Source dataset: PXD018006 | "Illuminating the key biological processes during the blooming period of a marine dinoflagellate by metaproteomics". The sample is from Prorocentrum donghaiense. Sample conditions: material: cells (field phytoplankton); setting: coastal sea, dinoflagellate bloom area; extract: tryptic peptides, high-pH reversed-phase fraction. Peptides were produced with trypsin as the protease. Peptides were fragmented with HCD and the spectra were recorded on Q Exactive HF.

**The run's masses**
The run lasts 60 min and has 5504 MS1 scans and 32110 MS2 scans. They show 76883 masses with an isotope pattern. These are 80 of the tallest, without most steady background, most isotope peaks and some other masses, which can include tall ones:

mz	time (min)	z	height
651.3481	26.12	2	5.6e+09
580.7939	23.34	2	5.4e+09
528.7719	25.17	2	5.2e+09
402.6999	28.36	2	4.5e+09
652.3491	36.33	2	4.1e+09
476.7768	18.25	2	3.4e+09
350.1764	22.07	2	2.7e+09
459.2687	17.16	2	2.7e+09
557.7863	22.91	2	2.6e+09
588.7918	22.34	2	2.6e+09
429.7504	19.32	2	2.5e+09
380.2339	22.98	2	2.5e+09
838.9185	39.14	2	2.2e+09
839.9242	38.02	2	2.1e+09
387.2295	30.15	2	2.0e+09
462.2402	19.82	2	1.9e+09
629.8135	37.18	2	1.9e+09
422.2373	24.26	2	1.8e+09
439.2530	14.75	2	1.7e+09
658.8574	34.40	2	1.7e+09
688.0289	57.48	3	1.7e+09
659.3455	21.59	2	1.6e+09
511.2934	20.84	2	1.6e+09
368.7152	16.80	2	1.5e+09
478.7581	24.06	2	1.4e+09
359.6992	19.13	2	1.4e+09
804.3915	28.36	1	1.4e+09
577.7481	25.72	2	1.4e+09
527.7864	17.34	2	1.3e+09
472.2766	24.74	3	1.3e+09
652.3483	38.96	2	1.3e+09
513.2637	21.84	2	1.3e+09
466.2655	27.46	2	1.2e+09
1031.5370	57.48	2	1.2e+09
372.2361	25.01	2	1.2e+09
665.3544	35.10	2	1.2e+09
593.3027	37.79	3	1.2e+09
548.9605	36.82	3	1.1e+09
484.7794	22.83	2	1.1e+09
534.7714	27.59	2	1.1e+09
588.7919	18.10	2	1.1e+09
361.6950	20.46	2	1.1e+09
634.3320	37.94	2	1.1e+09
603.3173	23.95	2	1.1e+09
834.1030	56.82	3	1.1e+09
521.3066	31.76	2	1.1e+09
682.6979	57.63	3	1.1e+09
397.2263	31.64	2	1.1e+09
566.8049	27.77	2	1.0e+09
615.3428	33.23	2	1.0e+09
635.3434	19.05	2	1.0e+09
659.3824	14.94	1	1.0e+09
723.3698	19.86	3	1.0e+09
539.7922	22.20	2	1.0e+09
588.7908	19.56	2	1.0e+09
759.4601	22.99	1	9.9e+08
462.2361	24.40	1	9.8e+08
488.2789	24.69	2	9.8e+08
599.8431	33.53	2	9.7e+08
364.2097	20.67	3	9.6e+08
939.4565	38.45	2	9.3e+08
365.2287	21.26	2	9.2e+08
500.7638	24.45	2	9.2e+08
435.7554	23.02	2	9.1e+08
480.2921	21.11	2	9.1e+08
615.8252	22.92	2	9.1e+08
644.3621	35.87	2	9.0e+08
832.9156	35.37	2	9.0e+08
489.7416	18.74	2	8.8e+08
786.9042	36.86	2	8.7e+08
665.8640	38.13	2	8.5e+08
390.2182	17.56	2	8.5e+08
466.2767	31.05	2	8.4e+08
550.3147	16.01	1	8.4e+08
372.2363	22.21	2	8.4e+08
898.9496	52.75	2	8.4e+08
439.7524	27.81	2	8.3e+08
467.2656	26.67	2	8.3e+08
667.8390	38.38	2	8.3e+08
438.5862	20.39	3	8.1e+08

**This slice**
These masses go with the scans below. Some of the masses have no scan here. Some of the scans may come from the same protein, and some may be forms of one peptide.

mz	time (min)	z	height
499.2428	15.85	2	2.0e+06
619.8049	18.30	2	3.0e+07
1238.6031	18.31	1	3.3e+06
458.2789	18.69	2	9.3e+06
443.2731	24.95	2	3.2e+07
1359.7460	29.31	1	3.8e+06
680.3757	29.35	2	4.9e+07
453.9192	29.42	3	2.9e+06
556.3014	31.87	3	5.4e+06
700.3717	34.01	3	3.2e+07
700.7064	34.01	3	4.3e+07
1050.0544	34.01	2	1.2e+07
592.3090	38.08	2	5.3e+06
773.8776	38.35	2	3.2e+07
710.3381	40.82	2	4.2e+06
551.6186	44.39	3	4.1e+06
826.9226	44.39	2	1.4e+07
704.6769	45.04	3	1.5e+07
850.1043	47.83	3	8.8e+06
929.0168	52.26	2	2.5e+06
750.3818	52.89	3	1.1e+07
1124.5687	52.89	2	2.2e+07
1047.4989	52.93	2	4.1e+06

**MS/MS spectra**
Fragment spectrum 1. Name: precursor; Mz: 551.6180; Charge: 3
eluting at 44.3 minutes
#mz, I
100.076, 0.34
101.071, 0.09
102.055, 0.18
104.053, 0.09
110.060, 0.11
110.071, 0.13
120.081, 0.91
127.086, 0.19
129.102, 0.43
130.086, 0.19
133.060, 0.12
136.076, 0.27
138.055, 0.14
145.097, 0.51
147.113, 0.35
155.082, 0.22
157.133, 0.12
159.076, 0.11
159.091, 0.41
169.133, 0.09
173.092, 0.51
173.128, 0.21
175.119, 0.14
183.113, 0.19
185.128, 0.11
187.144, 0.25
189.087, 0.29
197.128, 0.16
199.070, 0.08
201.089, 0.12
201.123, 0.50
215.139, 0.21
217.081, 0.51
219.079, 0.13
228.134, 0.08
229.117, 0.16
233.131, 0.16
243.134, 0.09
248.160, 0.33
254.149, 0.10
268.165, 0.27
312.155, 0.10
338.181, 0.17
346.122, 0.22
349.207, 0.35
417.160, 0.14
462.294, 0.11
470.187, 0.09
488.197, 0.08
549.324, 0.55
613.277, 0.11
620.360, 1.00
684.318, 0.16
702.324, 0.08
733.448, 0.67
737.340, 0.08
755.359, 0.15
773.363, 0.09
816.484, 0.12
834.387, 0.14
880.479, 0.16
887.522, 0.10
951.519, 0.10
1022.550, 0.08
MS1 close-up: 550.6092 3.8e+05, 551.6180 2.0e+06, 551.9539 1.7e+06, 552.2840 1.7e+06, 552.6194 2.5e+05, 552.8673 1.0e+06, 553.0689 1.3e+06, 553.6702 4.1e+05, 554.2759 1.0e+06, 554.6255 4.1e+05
Ranking:
* ATISEEAAM[+15.9949]IASLTTK - near certain
Source protein: Uncharacterized protein (PCOR1329_LOCUS35755, A0ABN9T626, Prorocentrum cordatum)
Ion assignments:
y(6): 620.360
y(7): 733.448
y(5): 549.324
int. SE: 217.081
b(2): 173.092
a(2): 145.097
int. IS: 201.123
y(1)-H2O: 129.102
y(1): 147.113
y(3): 349.207
y(2): 248.160
int. SE-CO: 189.087
b(3)-H2O: 268.165
int. TI-CO: 187.144
b(2)-H2O: 155.082
int. SEE: 346.122
int. IS-CO: 173.128
int. TI: 215.139
int. IS-H2O: 183.113
y(1)-NH3: 130.086
immonium E: 102.055
b(7)-H2O: 684.318
y(8): 880.479
int. TI-H2O: 197.128
b(8)-H2O: 755.359
int. SEEA: 417.160
int. AM[+15.9949]: 219.079
y(8)-CH4SO: 816.484
int. IA-CO: 157.133
y(4): 462.294
int. IA: 185.128
int. AS: 159.076
b(6)-H2O: 613.277
y(9): 951.519
y(9)-CH4SO: 887.522
b(8): 773.363
immonium M: 104.053
int. SE-H2O: 199.070
b(7): 702.324
y(10): 1022.550

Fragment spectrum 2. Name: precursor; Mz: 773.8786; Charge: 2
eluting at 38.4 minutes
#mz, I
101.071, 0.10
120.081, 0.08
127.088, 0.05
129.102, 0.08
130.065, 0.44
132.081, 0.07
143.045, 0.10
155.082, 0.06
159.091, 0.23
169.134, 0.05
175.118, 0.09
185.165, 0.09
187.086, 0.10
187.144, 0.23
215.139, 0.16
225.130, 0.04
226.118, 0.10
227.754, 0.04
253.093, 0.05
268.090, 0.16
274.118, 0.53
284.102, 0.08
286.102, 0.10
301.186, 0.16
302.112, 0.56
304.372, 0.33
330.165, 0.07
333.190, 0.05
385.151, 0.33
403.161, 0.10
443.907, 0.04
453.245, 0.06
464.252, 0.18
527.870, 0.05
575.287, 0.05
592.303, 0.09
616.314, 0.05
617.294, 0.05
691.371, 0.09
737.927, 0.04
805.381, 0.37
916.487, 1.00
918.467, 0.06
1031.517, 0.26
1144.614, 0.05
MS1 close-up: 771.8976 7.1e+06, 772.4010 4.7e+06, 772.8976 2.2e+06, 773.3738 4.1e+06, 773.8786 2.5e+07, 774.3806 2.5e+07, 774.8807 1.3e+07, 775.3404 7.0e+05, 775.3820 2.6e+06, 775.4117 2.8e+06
Ranking:
* DWTLDPQVQYGPK - near certain
Source protein: Nucleoside-diphosphate kinase (PCOR1329_LOCUS18876, A0ABN9RCM9, Prorocentrum cordatum)
Ion assignments:
y(8): 916.487
b(2): 302.112
a(2): 274.118
b(3)-H2O: 385.151
y(9): 1031.517
int. TL-CO: 187.144
immonium W: 159.091
y(4): 464.252
int. TL: 215.139
y(3): 301.186
b(3): 403.161
int. PQ: 226.118
immonium Q: 101.071
y(5): 592.303
y(6): 691.371
y(1)-H2O: 129.102
b(2)-H2O: 284.102
int. TLD: 330.165
int. PQVQ: 453.245
int. GP: 155.082
int. GP-CO: 127.088
y(10): 1144.614
y(5)-NH3: 575.287

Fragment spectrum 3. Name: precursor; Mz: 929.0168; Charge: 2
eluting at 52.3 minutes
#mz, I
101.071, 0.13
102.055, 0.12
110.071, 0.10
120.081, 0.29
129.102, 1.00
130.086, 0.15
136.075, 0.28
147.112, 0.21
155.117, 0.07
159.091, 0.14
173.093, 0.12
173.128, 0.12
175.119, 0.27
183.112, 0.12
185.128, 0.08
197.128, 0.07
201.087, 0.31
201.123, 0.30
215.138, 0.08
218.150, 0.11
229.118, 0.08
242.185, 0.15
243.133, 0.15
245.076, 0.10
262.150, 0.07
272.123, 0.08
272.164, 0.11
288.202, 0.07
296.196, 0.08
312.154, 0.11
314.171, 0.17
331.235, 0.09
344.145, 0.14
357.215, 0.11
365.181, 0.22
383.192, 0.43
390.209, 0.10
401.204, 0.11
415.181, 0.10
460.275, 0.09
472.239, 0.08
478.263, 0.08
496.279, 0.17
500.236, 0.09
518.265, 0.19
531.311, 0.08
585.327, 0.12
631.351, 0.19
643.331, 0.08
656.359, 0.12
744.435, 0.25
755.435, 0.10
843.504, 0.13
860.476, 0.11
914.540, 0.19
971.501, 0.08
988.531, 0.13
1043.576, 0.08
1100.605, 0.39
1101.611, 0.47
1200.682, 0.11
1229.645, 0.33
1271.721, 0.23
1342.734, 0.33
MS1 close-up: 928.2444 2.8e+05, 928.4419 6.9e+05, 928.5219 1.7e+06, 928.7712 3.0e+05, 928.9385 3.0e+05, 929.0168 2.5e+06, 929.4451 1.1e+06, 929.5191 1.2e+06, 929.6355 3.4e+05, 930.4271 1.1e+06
Ranking:
* EALSILEGEAVLLQQSR at M+1 - near certain
Source protein: Uncharacterized protein (PCOR1329_LOCUS35755, A0ABN9T626, Prorocentrum cordatum)
Ion assignments:
y(10) 13C: 1101.611
b(4)-H2O: 383.192
y(10): 1100.605
y(12): 1342.734
y(11): 1229.645
b(2): 201.087
y(1): 175.119
y(6): 744.435
y(8): 914.540
y(4): 518.265
y(5): 631.351
b(3): 314.171
b(5)-H2O: 496.279
immonium Q: 101.071
y(7): 843.504
a(2): 173.093
a(1): 102.055
b(4): 401.204
y(3): 390.209
y(9): 1043.576
y(2): 262.150

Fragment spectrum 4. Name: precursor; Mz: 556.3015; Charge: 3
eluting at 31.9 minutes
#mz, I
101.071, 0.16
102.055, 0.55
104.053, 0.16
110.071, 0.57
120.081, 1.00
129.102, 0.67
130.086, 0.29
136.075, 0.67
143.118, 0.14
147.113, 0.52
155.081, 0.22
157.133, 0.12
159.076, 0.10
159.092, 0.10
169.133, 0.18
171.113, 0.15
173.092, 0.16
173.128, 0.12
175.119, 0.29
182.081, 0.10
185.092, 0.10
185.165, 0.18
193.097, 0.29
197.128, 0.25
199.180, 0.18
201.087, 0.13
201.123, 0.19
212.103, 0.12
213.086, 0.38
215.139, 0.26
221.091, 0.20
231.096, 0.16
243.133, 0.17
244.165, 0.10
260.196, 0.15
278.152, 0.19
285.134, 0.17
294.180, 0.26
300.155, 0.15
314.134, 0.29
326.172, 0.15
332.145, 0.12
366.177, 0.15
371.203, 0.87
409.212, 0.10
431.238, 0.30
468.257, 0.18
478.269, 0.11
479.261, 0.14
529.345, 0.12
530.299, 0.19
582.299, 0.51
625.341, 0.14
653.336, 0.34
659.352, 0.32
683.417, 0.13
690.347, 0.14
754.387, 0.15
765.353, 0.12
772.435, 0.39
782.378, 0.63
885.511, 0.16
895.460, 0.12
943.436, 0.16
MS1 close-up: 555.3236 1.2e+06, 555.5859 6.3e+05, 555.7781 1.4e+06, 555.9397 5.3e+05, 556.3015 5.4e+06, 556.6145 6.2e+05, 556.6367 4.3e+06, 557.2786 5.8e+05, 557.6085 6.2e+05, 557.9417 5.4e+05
Ranking:
* RVDPNAEIIEVHFK - near certain
Source protein: 2Fe-2S ferredoxin-type domain-containing protein (PCOR1329_LOCUS31363, A0ABN9SPH4, Prorocentrum cordatum)
Ion assignments:
b(2)-NH3^2: 120.081
b(3): 371.203
y(1)-H2O: 129.102
b(7): 782.378
immonium H: 110.071
immonium E: 102.055
y(1): 147.113
b(5): 582.299
y(6): 772.435
int. DP: 213.086
b(6): 653.336
y(5): 659.352
y(3): 431.238
y(1)-NH3: 130.086
y(2): 294.180
int. EI-CO: 215.139
b(4): 468.257
int. HF: 285.134
int. EI: 243.133
int. AE-CO: 173.092
y(7): 885.511
a(7): 754.387
int. EVH: 366.177
a(6): 625.341
int. IEVH: 479.261
int. AE: 201.087
int. PN: 212.103
b(8): 895.460
b(7)-NH3: 765.353
int. DP-CO: 185.092

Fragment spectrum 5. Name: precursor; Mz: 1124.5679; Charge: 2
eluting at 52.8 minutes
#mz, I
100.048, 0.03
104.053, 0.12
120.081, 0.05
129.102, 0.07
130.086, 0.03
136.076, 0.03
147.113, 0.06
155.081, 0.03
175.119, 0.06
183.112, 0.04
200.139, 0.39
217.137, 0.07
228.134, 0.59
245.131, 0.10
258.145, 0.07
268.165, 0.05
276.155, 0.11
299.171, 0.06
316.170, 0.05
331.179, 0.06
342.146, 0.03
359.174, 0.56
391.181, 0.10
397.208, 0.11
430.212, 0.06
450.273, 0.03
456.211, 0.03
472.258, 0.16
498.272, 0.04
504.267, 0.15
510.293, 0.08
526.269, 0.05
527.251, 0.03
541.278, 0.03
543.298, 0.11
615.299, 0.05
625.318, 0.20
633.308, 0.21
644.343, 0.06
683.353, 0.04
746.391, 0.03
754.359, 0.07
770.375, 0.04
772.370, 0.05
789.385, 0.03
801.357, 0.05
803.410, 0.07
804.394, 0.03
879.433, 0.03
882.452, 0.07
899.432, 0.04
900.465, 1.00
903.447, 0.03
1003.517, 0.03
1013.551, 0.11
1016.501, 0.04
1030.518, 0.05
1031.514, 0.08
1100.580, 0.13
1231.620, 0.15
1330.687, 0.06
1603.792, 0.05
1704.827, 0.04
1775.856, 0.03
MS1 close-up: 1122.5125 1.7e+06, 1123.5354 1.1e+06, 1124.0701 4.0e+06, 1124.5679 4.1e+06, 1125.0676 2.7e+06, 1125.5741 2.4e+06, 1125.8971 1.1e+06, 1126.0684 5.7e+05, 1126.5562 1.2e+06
Ranking:
* NIMLATGSEVMSLPGIELDEK at M+1 - near certain
Source protein: Dihydrolipoyl dehydrogenase (PCOR1329_LOCUS24523, A0ABN9RX77, Prorocentrum cordatum)
Ion assignments:
y(8): 900.465
b(2): 228.134
b(3): 359.174
a(2): 200.139
y(5): 633.308
int. PGIELD: 625.318
b(4): 472.258
y(4): 504.267
y(11): 1231.620
y(10): 1100.580
immonium M: 104.053
b(5): 543.298
int. PGIE: 397.208
y(9): 1013.551
y(2): 276.155
int. IM: 245.131
y(3): 391.181
int. PGIEL: 510.293
y(8)-H2O: 882.452
int. IM-CO: 217.137
y(2)-H2O: 258.145
y(7): 803.410
y(1)-H2O: 129.102
y(12): 1330.687
a(3): 331.179
b(6): 644.343
y(1): 147.113
b(5)-NH3: 526.269
int. LPG: 268.165
y(15): 1603.792
int. MLA: 316.170
y(5)-H2O: 615.299
y(16): 1704.827
b(9)-H2O: 899.432
b(7)-H2O: 683.353
b(10): 1016.501
y(6): 746.391
y(17)-H2O^2: 879.433
int. PG: 155.081
y(17): 1775.856
y(1)-NH3: 130.086
b(3)-NH3: 342.146

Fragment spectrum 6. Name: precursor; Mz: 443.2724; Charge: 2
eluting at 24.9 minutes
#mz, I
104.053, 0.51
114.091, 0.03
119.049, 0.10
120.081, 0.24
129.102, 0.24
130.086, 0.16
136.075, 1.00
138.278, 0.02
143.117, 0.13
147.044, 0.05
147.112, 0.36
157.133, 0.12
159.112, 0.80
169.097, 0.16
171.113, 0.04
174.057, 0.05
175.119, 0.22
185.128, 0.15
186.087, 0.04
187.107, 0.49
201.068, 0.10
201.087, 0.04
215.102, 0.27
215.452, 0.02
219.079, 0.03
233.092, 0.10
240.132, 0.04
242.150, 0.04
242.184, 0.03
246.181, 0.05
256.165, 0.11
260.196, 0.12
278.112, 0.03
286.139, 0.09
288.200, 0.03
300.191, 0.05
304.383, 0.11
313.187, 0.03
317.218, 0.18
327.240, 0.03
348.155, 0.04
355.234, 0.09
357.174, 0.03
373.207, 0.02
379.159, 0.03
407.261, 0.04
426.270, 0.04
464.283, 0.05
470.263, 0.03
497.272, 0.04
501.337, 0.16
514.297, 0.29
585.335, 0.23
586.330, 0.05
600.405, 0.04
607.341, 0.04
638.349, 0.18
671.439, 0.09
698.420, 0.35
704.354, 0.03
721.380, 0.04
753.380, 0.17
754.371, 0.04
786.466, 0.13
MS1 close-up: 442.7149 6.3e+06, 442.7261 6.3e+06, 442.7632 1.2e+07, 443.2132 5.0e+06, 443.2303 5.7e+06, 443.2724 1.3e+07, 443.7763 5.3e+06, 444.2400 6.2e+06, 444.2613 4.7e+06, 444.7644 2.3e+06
Ranking:
* VDAVALAVK - near certain
Source protein: Uncharacterized protein (PCOR1329_LOCUS9042, A0ABN9Q8V2, Prorocentrum cordatum)
Ion assignments:
a(2): 187.107
y(1): 147.112
b(2): 215.102
y(1)-H2O: 129.102
y(3): 317.218
y(1)-NH3: 130.086
y(5): 501.337
y(8): 786.466
int. ALA: 256.165
y(7): 671.439
b(3): 286.139
int. AVAL: 355.234
y(2): 246.181
y(3)-NH3: 300.191
int. AVA: 242.150
y(6): 600.405
int. DAVA: 357.174

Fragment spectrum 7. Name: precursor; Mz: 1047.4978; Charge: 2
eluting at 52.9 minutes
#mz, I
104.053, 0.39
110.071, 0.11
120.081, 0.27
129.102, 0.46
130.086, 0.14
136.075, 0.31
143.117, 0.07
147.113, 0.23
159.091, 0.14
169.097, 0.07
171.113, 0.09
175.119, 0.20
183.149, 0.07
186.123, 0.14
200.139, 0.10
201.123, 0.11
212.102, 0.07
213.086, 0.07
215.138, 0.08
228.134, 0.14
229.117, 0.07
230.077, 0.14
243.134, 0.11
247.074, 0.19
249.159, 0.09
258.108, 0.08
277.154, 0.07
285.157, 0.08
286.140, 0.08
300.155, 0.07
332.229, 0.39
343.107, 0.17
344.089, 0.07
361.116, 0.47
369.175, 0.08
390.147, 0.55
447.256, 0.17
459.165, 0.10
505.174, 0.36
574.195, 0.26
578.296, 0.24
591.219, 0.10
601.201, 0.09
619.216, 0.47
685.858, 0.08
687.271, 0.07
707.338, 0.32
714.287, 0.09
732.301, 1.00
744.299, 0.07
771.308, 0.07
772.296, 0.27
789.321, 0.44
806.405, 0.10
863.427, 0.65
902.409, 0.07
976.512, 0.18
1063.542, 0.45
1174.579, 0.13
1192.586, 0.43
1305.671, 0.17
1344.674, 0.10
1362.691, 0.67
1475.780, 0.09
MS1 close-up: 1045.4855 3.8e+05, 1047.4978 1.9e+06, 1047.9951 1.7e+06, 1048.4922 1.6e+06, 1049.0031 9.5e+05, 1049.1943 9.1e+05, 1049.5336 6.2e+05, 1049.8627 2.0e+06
Ranking:
* [-17.0265]-QFMDNLGLESIGVEMDGKK - near certain
Source protein: Dihydrolipoyl dehydrogenase (PCOR1329_LOCUS24523, A0ABN9RX77, Prorocentrum cordatum)
Ion assignments:
b(6): 732.301
y(13): 1362.691
y(8): 863.427
b(3): 390.147
int. MDN: 361.116
b(5): 619.216
y(1)-H2O: 129.102
y(10): 1063.542
b(7): 789.321
y(11): 1192.586
y(3): 332.229
immonium M: 104.053
b(4): 505.174
y(6): 707.338
immonium F: 120.081
b(7)-NH3: 772.296
y(5): 578.296
y(1): 147.113
int. MD: 247.074
y(9): 976.512
y(12): 1305.671
y(4): 447.256
int. NL: 228.134
int. DN: 230.077
int. GK: 186.123
y(1)-NH3: 130.086
y(11)-H2O: 1174.579
int. LE: 243.134
int. SI: 201.123
int. NL-CO: 200.139
y(7): 806.405
y(13)-H2O: 1344.674
a(5): 591.219
b(6)-H2O: 714.287
y(14): 1475.780
int. LG: 171.113
b(5)-H2O: 601.201
int. LE-CO: 215.138
int. GVE: 286.140
int. NLG: 285.157
b(8): 902.409
int. VE: 229.117
int. GLE: 300.155
b(7)-H2O: 771.308
int. LG-CO: 143.117

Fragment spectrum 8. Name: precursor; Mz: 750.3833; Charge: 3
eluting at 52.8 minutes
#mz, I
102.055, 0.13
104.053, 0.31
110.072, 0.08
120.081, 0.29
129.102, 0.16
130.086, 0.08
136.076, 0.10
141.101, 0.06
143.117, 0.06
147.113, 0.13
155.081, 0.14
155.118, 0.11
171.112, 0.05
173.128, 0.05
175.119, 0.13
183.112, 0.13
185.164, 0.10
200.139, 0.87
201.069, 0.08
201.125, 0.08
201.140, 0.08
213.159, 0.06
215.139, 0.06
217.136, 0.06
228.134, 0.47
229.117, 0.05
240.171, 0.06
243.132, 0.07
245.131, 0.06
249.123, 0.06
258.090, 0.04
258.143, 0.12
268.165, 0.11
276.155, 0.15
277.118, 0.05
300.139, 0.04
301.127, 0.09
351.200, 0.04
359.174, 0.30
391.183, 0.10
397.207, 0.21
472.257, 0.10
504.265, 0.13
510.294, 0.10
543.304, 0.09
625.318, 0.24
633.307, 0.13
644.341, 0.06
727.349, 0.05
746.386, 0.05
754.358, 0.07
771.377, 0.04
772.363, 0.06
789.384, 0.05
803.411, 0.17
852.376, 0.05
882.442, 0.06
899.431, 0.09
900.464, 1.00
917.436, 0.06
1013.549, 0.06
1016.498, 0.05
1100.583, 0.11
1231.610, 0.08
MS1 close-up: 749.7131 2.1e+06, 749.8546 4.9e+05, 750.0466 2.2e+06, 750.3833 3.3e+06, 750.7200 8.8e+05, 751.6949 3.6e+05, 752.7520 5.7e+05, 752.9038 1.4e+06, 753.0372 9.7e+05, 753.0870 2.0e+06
Ranking:
* NIMLATGSEVMSLPGIELDEK at M+2 - near certain
Source protein: Dihydrolipoyl dehydrogenase (PCOR1329_LOCUS24523, A0ABN9RX77, Prorocentrum cordatum)
Ion assignments:
y(8): 900.464
a(2): 200.139
b(2): 228.134
immonium M: 104.053
b(3): 359.174
int. PGIELD: 625.318
int. PGIE: 397.207
y(7): 803.411
y(1)-H2O: 129.102
y(2): 276.155
int. PG: 155.081
y(4): 504.265
y(5): 633.307
y(1): 147.113
immonium E: 102.055
y(2)-H2O: 258.143
int. LPG: 268.165
y(10): 1100.583
int. PGIEL: 510.294
b(4): 472.257
y(3): 391.183
b(9)-H2O: 899.431
y(11): 1231.610
y(1)-NH3: 130.086
int. IE: 243.132
y(9): 1013.549
b(6): 644.341
int. IM: 245.131
int. IE-CO: 215.139
b(9): 917.436
int. GI-CO: 143.117
int. IM-CO: 217.136
int. GI: 171.112
y(6): 746.386
int. EV: 229.117
b(10): 1016.498

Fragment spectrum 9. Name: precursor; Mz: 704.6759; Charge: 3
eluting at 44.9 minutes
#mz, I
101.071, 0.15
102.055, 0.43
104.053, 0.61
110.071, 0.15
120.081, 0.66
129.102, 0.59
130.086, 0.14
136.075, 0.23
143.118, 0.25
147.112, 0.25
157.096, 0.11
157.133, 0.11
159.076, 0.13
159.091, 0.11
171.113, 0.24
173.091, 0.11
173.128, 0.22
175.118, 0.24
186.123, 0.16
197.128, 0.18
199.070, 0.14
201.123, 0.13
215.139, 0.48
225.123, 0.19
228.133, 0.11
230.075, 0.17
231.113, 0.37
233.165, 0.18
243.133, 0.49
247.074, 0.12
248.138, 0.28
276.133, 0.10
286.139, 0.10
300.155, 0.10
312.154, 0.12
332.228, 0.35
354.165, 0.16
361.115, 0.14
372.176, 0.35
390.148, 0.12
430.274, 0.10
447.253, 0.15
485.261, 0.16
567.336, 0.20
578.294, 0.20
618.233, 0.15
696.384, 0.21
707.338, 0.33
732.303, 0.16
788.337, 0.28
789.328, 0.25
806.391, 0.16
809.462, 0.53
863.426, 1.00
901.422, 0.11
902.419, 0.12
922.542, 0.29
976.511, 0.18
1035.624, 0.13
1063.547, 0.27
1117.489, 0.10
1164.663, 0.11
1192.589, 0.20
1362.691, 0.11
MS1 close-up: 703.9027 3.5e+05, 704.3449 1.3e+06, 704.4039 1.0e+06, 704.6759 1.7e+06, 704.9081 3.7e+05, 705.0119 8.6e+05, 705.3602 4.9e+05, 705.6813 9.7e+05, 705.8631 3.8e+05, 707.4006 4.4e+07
Ranking:
* QFMDNLGLESIGVEMDGKK at M+1 - near certain
Source protein: Dihydrolipoyl dehydrogenase (PCOR1329_LOCUS24523, A0ABN9RX77, Prorocentrum cordatum)
Ion assignments:
y(8): 863.426
immonium F: 120.081
immonium M: 104.053
y(1)-H2O: 129.102
int. LE: 243.133
int. LE-CO: 215.139
immonium E: 102.055
y(3): 332.228
y(6): 707.338
a(2): 248.138
b(7)-H2O: 788.337
y(10): 1063.547
int. LG-CO: 143.118
b(7)-NH3: 789.328
y(1): 147.112
int. LG: 171.113
int. SI-CO: 173.128
y(11): 1192.589
y(5): 578.294
int. LE-H2O: 225.123
y(9): 976.511
int. DN: 230.075
int. GK: 186.123
b(6)-NH3: 732.303
a(1): 101.071
b(5)-H2O: 618.233
y(4): 447.253
int. MDN: 361.115
y(1)-NH3: 130.086
int. SI: 201.123
int. MD: 247.074
b(3)-NH3: 390.148
b(8)-H2O 13C: 902.419
int. GV: 157.096
int. NL: 228.133
y(13): 1362.691
b(8)-H2O: 901.422
b(2): 276.133
b(10)-H2O: 1117.489
int. GLE: 300.155
int. GVE: 286.139

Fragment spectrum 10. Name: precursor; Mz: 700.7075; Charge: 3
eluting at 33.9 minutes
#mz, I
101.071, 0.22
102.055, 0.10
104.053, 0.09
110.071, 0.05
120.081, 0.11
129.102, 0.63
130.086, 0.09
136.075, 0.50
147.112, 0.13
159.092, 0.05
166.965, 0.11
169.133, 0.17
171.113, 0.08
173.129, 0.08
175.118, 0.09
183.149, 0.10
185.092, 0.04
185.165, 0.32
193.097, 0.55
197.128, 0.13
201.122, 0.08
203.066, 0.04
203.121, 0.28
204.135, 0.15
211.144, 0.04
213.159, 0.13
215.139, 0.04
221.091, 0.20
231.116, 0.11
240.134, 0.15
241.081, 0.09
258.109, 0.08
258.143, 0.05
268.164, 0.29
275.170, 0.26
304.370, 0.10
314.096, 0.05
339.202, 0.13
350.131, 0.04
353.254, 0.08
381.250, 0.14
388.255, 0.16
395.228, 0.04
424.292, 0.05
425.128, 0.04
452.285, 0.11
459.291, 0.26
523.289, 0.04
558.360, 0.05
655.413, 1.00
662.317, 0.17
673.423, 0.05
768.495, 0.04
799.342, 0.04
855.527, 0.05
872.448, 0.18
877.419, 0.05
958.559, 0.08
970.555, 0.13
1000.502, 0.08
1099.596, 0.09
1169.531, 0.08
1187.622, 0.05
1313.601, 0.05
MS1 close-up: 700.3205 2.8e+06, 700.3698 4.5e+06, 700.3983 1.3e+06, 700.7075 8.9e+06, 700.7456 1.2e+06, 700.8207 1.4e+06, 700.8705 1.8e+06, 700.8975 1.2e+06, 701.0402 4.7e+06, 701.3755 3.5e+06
Ranking:
* GYEKPSPIQEDSIPVALAGK at M+1 - near certain
Source protein: Helicase ATP-binding domain-containing protein (PCOR1329_LOCUS14244, A0ABN9QR87, Prorocentrum cordatum)
Ion assignments:
y(7): 655.413
y(1)-H2O: 129.102
a(2): 193.097
immonium Y: 136.075
int. PVA: 268.164
y(3): 275.170
y(5): 459.291
immonium Q: 101.071
b(2): 221.091
b(8): 872.448
b(6): 662.317
int. PV-CO: 169.133
y(4): 388.255
y(2): 204.135
int. IPVA: 381.250
y(1): 147.112
int. PV: 197.128
int. PIQ: 339.202
y(10): 970.555
int. PVALA: 452.285
immonium E: 102.055
int. PI-CO: 183.149
y(1)-NH3: 130.086
y(11): 1099.596
int. SI-CO: 173.129
int. QE: 258.109
b(9): 1000.502
int. SI: 201.122
int. VA: 171.113
y(6): 558.360
b(12)-H2O: 1313.601
y(3)-NH3: 258.143
y(9): 855.527
int. PS: 185.092
int. DS: 203.066
y(8): 768.495
int. PSPI: 395.228
b(3): 350.131
int. PSPIQ: 523.289
int. PI: 211.144

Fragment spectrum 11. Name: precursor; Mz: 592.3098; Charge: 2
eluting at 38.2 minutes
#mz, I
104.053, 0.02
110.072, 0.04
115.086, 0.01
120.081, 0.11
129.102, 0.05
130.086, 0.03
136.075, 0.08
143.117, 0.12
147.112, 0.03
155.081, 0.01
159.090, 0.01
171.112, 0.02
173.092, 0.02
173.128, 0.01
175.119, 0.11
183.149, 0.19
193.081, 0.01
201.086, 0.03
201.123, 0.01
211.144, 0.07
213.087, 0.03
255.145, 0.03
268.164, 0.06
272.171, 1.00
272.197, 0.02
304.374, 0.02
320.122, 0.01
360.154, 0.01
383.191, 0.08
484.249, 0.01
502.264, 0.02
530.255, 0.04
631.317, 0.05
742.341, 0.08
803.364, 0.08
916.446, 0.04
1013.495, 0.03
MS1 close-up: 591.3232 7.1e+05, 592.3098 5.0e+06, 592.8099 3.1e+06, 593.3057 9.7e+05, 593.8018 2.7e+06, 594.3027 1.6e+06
Ranking:
* GLPLGDFPDPR - near certain
Source protein: Calmodulin (PCOR1329_LOCUS58087, A0ABN9VKB1, Prorocentrum cordatum)
Ion assignments:
y(2): 272.171
int. LP-CO: 183.149
a(2): 143.117
immonium F: 120.081
y(1): 175.119
int. PLGD: 383.191
y(7): 803.364
int. LP: 211.144
b(3): 268.164
y(5): 631.317
int. PLGDF: 530.255
y(8): 916.446
y(2)-NH3: 255.145
y(9): 1013.495
int. PD: 213.087
b(2): 171.112
int. GDF: 320.122
y(4): 484.249
int. DFP: 360.154

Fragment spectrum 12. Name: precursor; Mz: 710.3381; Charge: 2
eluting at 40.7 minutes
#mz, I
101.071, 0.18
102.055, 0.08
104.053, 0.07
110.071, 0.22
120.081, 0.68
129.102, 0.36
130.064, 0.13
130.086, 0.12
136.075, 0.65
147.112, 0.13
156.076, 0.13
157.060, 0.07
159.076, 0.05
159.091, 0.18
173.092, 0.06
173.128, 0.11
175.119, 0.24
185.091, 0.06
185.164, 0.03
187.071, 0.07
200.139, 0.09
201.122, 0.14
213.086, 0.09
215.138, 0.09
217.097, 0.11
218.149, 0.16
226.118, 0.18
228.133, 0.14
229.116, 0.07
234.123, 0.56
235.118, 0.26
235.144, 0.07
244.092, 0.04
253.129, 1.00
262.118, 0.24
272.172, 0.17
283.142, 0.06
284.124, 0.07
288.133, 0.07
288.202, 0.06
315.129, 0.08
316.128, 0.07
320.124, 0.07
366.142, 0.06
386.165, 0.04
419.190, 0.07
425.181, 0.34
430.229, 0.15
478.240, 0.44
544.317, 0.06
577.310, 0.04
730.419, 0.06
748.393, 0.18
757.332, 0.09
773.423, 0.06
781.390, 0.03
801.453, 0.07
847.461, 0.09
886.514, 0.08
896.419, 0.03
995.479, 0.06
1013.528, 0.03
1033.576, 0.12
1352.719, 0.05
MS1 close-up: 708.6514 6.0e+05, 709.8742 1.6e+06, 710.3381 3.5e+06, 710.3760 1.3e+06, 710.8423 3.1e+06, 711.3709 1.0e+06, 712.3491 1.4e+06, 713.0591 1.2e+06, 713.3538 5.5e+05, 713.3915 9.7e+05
Ranking:
* NFYVDGFVPQPH - near certain
Source protein: 2Fe-2S ferredoxin-type domain-containing protein (PCOR1329_LOCUS31363, A0ABN9SPH4, Prorocentrum cordatum)
Ion assignments:
y(2): 253.129
immonium F: 120.081
immonium Y: 136.075
a(2): 234.123
y(4): 478.240
b(3): 425.181
y(2)-H2O: 235.118
b(2): 262.118
immonium H: 110.071
immonium Q: 101.071
int. PQ: 226.118
y(1): 156.076
int. VDGF: 419.190
int. DGF: 320.124
y(9): 995.479
y(5): 577.310
y(8): 896.419
y(7): 781.390

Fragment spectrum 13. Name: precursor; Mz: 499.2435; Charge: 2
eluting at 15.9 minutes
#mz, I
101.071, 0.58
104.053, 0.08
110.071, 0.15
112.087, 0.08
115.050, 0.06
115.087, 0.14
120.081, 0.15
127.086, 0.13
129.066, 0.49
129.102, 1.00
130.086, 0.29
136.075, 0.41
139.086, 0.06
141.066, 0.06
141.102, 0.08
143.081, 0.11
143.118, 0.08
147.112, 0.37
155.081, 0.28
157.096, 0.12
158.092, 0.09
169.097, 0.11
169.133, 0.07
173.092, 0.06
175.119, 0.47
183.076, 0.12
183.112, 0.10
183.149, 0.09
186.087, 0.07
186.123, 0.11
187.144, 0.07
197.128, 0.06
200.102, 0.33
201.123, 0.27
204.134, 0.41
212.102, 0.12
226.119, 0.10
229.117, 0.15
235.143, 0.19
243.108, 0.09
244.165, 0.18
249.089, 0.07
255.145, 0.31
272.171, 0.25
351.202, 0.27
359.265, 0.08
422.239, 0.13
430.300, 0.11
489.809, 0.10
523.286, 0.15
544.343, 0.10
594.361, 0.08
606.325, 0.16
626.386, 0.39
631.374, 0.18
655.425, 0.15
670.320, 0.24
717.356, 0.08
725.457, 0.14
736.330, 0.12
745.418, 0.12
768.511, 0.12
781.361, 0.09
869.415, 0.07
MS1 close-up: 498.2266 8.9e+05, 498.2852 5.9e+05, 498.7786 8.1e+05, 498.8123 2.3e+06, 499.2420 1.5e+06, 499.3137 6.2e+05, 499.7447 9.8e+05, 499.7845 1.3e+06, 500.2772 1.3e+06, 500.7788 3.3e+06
Ranking:
* GAAQM[+15.9949]TAFGK - near certain
Source protein: Dihydrolipoyl dehydrogenase (PCOR1329_LOCUS24523, A0ABN9RX77, Prorocentrum cordatum)
Ion assignments:
y(1)-H2O: 129.102
a(2): 101.071
b(2): 129.066
y(2): 204.134
y(1): 147.112
b(3): 200.102
y(1)-NH3: 130.086
y(3): 351.202
y(6): 670.320
y(6)-CH4SO: 606.325
y(5): 523.286
immonium F: 120.081
y(4): 422.239
y(2)-H2O: 186.123
immonium M: 104.053
y(8): 869.415

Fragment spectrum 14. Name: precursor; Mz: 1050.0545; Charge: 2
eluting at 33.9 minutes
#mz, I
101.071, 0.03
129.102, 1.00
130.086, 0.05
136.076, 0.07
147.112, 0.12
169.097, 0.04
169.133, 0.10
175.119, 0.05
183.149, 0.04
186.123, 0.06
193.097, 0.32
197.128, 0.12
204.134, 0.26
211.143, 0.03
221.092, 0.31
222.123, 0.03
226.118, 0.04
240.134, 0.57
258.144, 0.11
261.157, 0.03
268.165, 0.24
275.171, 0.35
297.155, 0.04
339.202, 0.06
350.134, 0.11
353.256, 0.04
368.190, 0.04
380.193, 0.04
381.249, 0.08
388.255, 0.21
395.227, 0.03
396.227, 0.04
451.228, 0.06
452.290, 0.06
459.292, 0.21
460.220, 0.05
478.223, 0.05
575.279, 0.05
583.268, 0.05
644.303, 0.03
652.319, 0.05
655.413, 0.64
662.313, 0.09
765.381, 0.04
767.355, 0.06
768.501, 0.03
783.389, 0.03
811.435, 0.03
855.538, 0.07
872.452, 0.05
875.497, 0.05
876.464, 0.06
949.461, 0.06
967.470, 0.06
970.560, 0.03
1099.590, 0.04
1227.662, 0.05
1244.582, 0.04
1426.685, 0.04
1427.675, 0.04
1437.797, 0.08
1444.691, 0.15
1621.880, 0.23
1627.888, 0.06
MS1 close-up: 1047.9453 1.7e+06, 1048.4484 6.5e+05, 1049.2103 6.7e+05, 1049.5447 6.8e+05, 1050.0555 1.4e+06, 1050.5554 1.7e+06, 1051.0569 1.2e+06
Ranking:
* GYEKPSPIQEDSIPVALAGK - near certain
Source protein: Helicase ATP-binding domain-containing protein (PCOR1329_LOCUS14244, A0ABN9QR87, Prorocentrum cordatum)
Ion assignments:
y(1)-H2O: 129.102
y(7): 655.413
y(3): 275.171
a(2): 193.097
b(2): 221.092
y(2): 204.134
int. PVA: 268.165
y(16): 1621.880
y(5): 459.292
y(4): 388.255
b(13): 1444.691
y(1): 147.112
int. PV: 197.128
y(3)-NH3: 258.144
b(3): 350.134
int. PV-CO: 169.133
b(6): 662.313
y(14): 1437.797
int. IPVA: 381.249
immonium Y: 136.076
y(9): 855.538
y(2)-H2O: 186.123
int. PIQ: 339.202
int. PIQED: 583.268
y(1)-NH3: 130.086
y(12): 1227.662
b(8): 872.452
b(5): 575.279
b(4)-H2O: 460.220
b(4): 478.223
y(17)^2: 875.497
y(11): 1099.590
b(11): 1244.582
b(13)-NH3: 1427.675
b(13)-H2O: 1426.685
int. PI-CO: 183.149
y(16)^2: 811.435
int. PSPI: 395.227
y(10): 970.560
int. PI: 211.143
b(6)-H2O: 644.303
y(8): 768.501
immonium Q: 101.071

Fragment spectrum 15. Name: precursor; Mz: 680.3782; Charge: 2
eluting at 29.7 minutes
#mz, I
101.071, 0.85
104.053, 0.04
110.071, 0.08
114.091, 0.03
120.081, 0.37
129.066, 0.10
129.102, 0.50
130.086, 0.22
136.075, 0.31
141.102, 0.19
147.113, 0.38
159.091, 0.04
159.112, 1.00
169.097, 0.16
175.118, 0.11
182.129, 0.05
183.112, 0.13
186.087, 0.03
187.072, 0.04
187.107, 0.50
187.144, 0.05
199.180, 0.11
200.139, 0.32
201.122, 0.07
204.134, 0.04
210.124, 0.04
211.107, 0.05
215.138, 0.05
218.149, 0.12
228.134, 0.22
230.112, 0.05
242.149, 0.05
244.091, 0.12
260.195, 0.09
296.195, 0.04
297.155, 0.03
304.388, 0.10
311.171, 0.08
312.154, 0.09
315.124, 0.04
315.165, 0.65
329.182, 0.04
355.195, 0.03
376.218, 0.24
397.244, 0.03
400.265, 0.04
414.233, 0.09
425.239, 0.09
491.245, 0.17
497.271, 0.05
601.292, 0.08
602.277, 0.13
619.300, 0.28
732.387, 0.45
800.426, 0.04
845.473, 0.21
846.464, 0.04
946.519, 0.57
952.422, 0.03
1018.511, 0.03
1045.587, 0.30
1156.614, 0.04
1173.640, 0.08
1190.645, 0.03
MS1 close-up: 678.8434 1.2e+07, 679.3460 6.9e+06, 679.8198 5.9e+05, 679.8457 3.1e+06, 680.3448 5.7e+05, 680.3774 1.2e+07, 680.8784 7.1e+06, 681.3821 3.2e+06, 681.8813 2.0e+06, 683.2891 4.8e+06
Ranking:
* SVQVTLIQDSAAK - near certain
Source protein: NAD(P)-binding domain-containing protein (PCOR1329_LOCUS36909, A0ABN9T9J2, Prorocentrum cordatum)
Ion assignments:
a(2): 159.112
immonium Q: 101.071
b(3): 315.165
y(9): 946.519
b(2): 187.107
y(1)-H2O: 129.102
y(7): 732.387
y(1): 147.113
y(2)-H2O: 200.139
y(10): 1045.587
y(6): 619.300
y(4): 376.218
y(1)-NH3: 130.086
int. VQ: 228.134
y(8): 845.473
y(5): 491.245
b(2)-H2O: 169.097
y(6)-NH3: 602.277
int. QD: 244.091
y(2): 218.149
b(4): 414.233
y(11): 1173.640
y(6)-H2O: 601.292
int. QVT-H2O: 311.171
y(2)-NH3: 201.122
int. TL: 215.138
b(5)-H2O: 497.271
int. TL-CO: 187.144
int. SAA: 230.112
int. IQ: 242.149
y(11)-NH3: 1156.614
int. QVT: 329.182
b(3)-H2O: 297.155

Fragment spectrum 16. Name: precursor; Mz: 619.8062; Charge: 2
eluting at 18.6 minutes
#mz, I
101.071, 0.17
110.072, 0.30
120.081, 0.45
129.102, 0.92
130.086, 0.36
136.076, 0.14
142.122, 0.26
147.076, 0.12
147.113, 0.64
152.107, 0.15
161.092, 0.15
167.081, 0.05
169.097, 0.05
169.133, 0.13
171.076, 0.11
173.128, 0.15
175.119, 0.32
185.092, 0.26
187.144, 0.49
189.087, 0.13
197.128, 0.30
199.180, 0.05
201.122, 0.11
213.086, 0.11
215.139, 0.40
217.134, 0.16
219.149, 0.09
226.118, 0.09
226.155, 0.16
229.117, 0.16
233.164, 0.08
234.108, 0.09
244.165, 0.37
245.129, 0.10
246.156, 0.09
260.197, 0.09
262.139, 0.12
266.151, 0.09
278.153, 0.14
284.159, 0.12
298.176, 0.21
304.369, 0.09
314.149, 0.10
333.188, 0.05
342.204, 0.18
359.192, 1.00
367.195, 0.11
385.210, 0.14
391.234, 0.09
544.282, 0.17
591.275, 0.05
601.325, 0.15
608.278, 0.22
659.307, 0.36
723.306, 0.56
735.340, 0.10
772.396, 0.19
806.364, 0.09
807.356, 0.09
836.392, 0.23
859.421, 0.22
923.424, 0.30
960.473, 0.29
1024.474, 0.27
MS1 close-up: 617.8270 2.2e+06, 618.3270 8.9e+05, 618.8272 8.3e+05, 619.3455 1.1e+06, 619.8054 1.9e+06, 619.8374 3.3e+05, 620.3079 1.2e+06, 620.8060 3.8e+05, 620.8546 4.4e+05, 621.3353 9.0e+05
Ranking:
* LTTSIDQM[+15.9949]SAR - near certain
Source protein: Uncharacterized protein (PCOR1329_LOCUS35755, A0ABN9T626, Prorocentrum cordatum)
Ion assignments:
y(6): 723.306
a(2): 187.144
b(2): 215.139
y(6)-CH4SO: 659.307
y(1): 175.119
y(8): 923.424
b(2)-H2O: 197.128
y(9)-CH4SO: 960.473
y(9): 1024.474
y(7): 836.392
y(5): 608.278
y(8)-CH4SO: 859.421
b(3)-H2O: 298.176
y(7)-CH4SO: 772.396
y(5)-CH4SO: 544.282
immonium Q: 101.071
b(4)-H2O: 385.210
y(2): 246.156
y(3): 333.188

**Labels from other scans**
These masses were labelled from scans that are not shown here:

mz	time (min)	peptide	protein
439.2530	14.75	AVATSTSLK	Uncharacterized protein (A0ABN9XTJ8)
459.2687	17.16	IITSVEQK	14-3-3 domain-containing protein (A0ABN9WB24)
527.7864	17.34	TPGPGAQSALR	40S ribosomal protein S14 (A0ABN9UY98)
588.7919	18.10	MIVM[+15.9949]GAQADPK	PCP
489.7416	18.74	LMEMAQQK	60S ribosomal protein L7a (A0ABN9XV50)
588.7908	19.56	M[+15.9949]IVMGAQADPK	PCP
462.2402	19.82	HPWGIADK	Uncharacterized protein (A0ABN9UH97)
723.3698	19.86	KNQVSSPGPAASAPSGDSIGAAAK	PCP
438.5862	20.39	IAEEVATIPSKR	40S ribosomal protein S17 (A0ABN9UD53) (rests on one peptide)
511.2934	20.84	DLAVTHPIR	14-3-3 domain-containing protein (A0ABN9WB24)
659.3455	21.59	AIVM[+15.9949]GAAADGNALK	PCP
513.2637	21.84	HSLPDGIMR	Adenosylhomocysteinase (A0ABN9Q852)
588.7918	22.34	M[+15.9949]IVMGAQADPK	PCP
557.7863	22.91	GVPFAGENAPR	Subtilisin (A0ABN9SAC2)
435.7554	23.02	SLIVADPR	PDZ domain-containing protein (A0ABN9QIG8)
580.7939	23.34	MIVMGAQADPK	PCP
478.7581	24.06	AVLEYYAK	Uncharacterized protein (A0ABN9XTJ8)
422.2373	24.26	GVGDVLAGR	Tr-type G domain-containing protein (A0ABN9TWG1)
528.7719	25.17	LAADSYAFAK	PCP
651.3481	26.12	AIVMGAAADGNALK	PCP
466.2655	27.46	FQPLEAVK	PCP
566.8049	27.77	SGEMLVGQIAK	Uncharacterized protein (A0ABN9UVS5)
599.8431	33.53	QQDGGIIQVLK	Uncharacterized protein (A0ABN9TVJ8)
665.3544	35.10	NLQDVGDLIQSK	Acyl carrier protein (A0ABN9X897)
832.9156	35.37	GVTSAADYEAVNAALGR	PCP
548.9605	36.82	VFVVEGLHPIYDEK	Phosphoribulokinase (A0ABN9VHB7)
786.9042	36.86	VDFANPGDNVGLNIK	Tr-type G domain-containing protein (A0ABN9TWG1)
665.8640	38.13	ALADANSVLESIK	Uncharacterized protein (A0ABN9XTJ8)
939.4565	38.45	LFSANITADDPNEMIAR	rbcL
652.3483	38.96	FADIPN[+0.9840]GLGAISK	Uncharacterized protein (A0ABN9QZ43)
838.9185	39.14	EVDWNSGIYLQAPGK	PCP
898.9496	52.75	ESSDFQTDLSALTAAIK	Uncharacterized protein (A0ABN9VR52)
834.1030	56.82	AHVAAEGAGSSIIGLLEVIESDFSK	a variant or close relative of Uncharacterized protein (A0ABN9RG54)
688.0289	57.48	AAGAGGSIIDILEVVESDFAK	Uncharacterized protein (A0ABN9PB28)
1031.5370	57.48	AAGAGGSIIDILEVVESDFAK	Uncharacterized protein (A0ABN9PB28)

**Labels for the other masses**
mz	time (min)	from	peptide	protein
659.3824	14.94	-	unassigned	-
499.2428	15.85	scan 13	GAAQM[+15.9949]TAFGK	Dihydrolipoyl dehydrogenase (A0ABN9RX77)
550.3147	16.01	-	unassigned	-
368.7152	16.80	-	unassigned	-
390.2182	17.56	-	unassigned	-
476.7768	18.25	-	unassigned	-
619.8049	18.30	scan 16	LTTSIDQM[+15.9949]SAR	Uncharacterized protein (A0ABN9T626)
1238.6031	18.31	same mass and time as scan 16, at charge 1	LTTSIDQM[+15.9949]SAR	Uncharacterized protein (A0ABN9T626)
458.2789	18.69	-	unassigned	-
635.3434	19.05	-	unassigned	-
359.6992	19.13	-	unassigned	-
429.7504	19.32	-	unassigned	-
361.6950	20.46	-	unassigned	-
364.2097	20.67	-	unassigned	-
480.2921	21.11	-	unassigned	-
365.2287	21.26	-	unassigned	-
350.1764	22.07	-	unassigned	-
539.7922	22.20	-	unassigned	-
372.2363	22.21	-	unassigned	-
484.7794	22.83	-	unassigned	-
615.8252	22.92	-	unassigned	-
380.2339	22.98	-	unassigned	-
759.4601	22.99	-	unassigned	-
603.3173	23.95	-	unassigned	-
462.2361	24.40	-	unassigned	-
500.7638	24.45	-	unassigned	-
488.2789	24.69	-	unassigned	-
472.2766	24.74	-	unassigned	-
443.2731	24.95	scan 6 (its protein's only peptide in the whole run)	VDAVALAVK	Uncharacterized protein (A0ABN9Q8V2) (rests on one peptide)
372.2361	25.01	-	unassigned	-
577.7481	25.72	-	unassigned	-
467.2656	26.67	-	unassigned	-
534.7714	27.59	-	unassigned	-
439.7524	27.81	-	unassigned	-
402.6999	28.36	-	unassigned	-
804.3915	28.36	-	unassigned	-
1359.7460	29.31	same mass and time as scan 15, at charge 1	SVQVTLIQDSAAK	NAD(P)-binding domain-containing protein (A0ABN9T9J2)
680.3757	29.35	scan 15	SVQVTLIQDSAAK	NAD(P)-binding domain-containing protein (A0ABN9T9J2)
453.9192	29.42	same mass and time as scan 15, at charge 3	SVQVTLIQDSAAK	NAD(P)-binding domain-containing protein (A0ABN9T9J2)
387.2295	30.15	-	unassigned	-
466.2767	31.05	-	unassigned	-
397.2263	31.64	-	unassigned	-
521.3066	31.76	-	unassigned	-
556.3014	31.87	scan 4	RVDPNAEIIEVHFK	2Fe-2S ferredoxin-type domain-containing protein (A0ABN9SPH4)
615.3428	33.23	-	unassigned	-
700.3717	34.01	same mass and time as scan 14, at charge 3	GYEKPSPIQEDSIPVALAGK	Helicase ATP-binding domain-containing protein (A0ABN9QR87)
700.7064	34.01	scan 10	GYEKPSPIQEDSIPVALAGK at M+1	Helicase ATP-binding domain-containing protein (A0ABN9QR87)
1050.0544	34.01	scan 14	GYEKPSPIQEDSIPVALAGK	Helicase ATP-binding domain-containing protein (A0ABN9QR87)
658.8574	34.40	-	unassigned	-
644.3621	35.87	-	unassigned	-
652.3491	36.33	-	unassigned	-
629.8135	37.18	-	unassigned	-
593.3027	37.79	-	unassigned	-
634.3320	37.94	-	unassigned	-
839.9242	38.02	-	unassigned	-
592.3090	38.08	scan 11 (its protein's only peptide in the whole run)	GLPLGDFPDPR	Calmodulin (A0ABN9VKB1) (rests on one peptide)
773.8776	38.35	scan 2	DWTLDPQVQYGPK	Nucleoside-diphosphate kinase (A0ABN9RCM9)
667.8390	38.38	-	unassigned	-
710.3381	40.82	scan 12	NFYVDGFVPQPH	2Fe-2S ferredoxin-type domain-containing protein (A0ABN9SPH4)
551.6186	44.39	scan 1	ATISEEAAM[+15.9949]IASLTTK	Uncharacterized protein (A0ABN9T626)
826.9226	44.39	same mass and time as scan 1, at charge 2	ATISEEAAM[+15.9949]IASLTTK	Uncharacterized protein (A0ABN9T626)
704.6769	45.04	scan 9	QFMDNLGLESIGVEMDGKK at M+1	Dihydrolipoyl dehydrogenase (A0ABN9RX77)
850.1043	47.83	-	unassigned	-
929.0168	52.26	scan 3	EALSILEGEAVLLQQSR at M+1	Uncharacterized protein (A0ABN9T626)
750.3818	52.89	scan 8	NIMLATGSEVMSLPGIELDEK at M+2	Dihydrolipoyl dehydrogenase (A0ABN9RX77)
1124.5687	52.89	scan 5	NIMLATGSEVMSLPGIELDEK at M+1	Dihydrolipoyl dehydrogenase (A0ABN9RX77)
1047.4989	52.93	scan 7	[-17.0265]-QFMDNLGLESIGVEMDGKK	Dihydrolipoyl dehydrogenase (A0ABN9RX77)
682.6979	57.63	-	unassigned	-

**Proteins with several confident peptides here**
- Scans 1, 3 and 16: 3 peptides of Uncharacterized protein (PCOR1329_LOCUS35755, A0ABN9T626, Prorocentrum cordatum). These scans cover residues 63-78, 433-443 and 633-649 of its 662 residues.
- Scans 4 and 12: 2 peptides of 2Fe-2S ferredoxin-type domain-containing protein (PCOR1329_LOCUS31363, A0ABN9SPH4, Prorocentrum cordatum). These scans cover residues 70-83 and 182-193 of its 193 residues.
- Scans 5, 7, 8, 9 and 13: 3 peptides of Dihydrolipoyl dehydrogenase (PCOR1329_LOCUS24523, A0ABN9RX77, Prorocentrum cordatum). These scans cover residues 56-76, 196-214 and 375-384 of its 798 residues.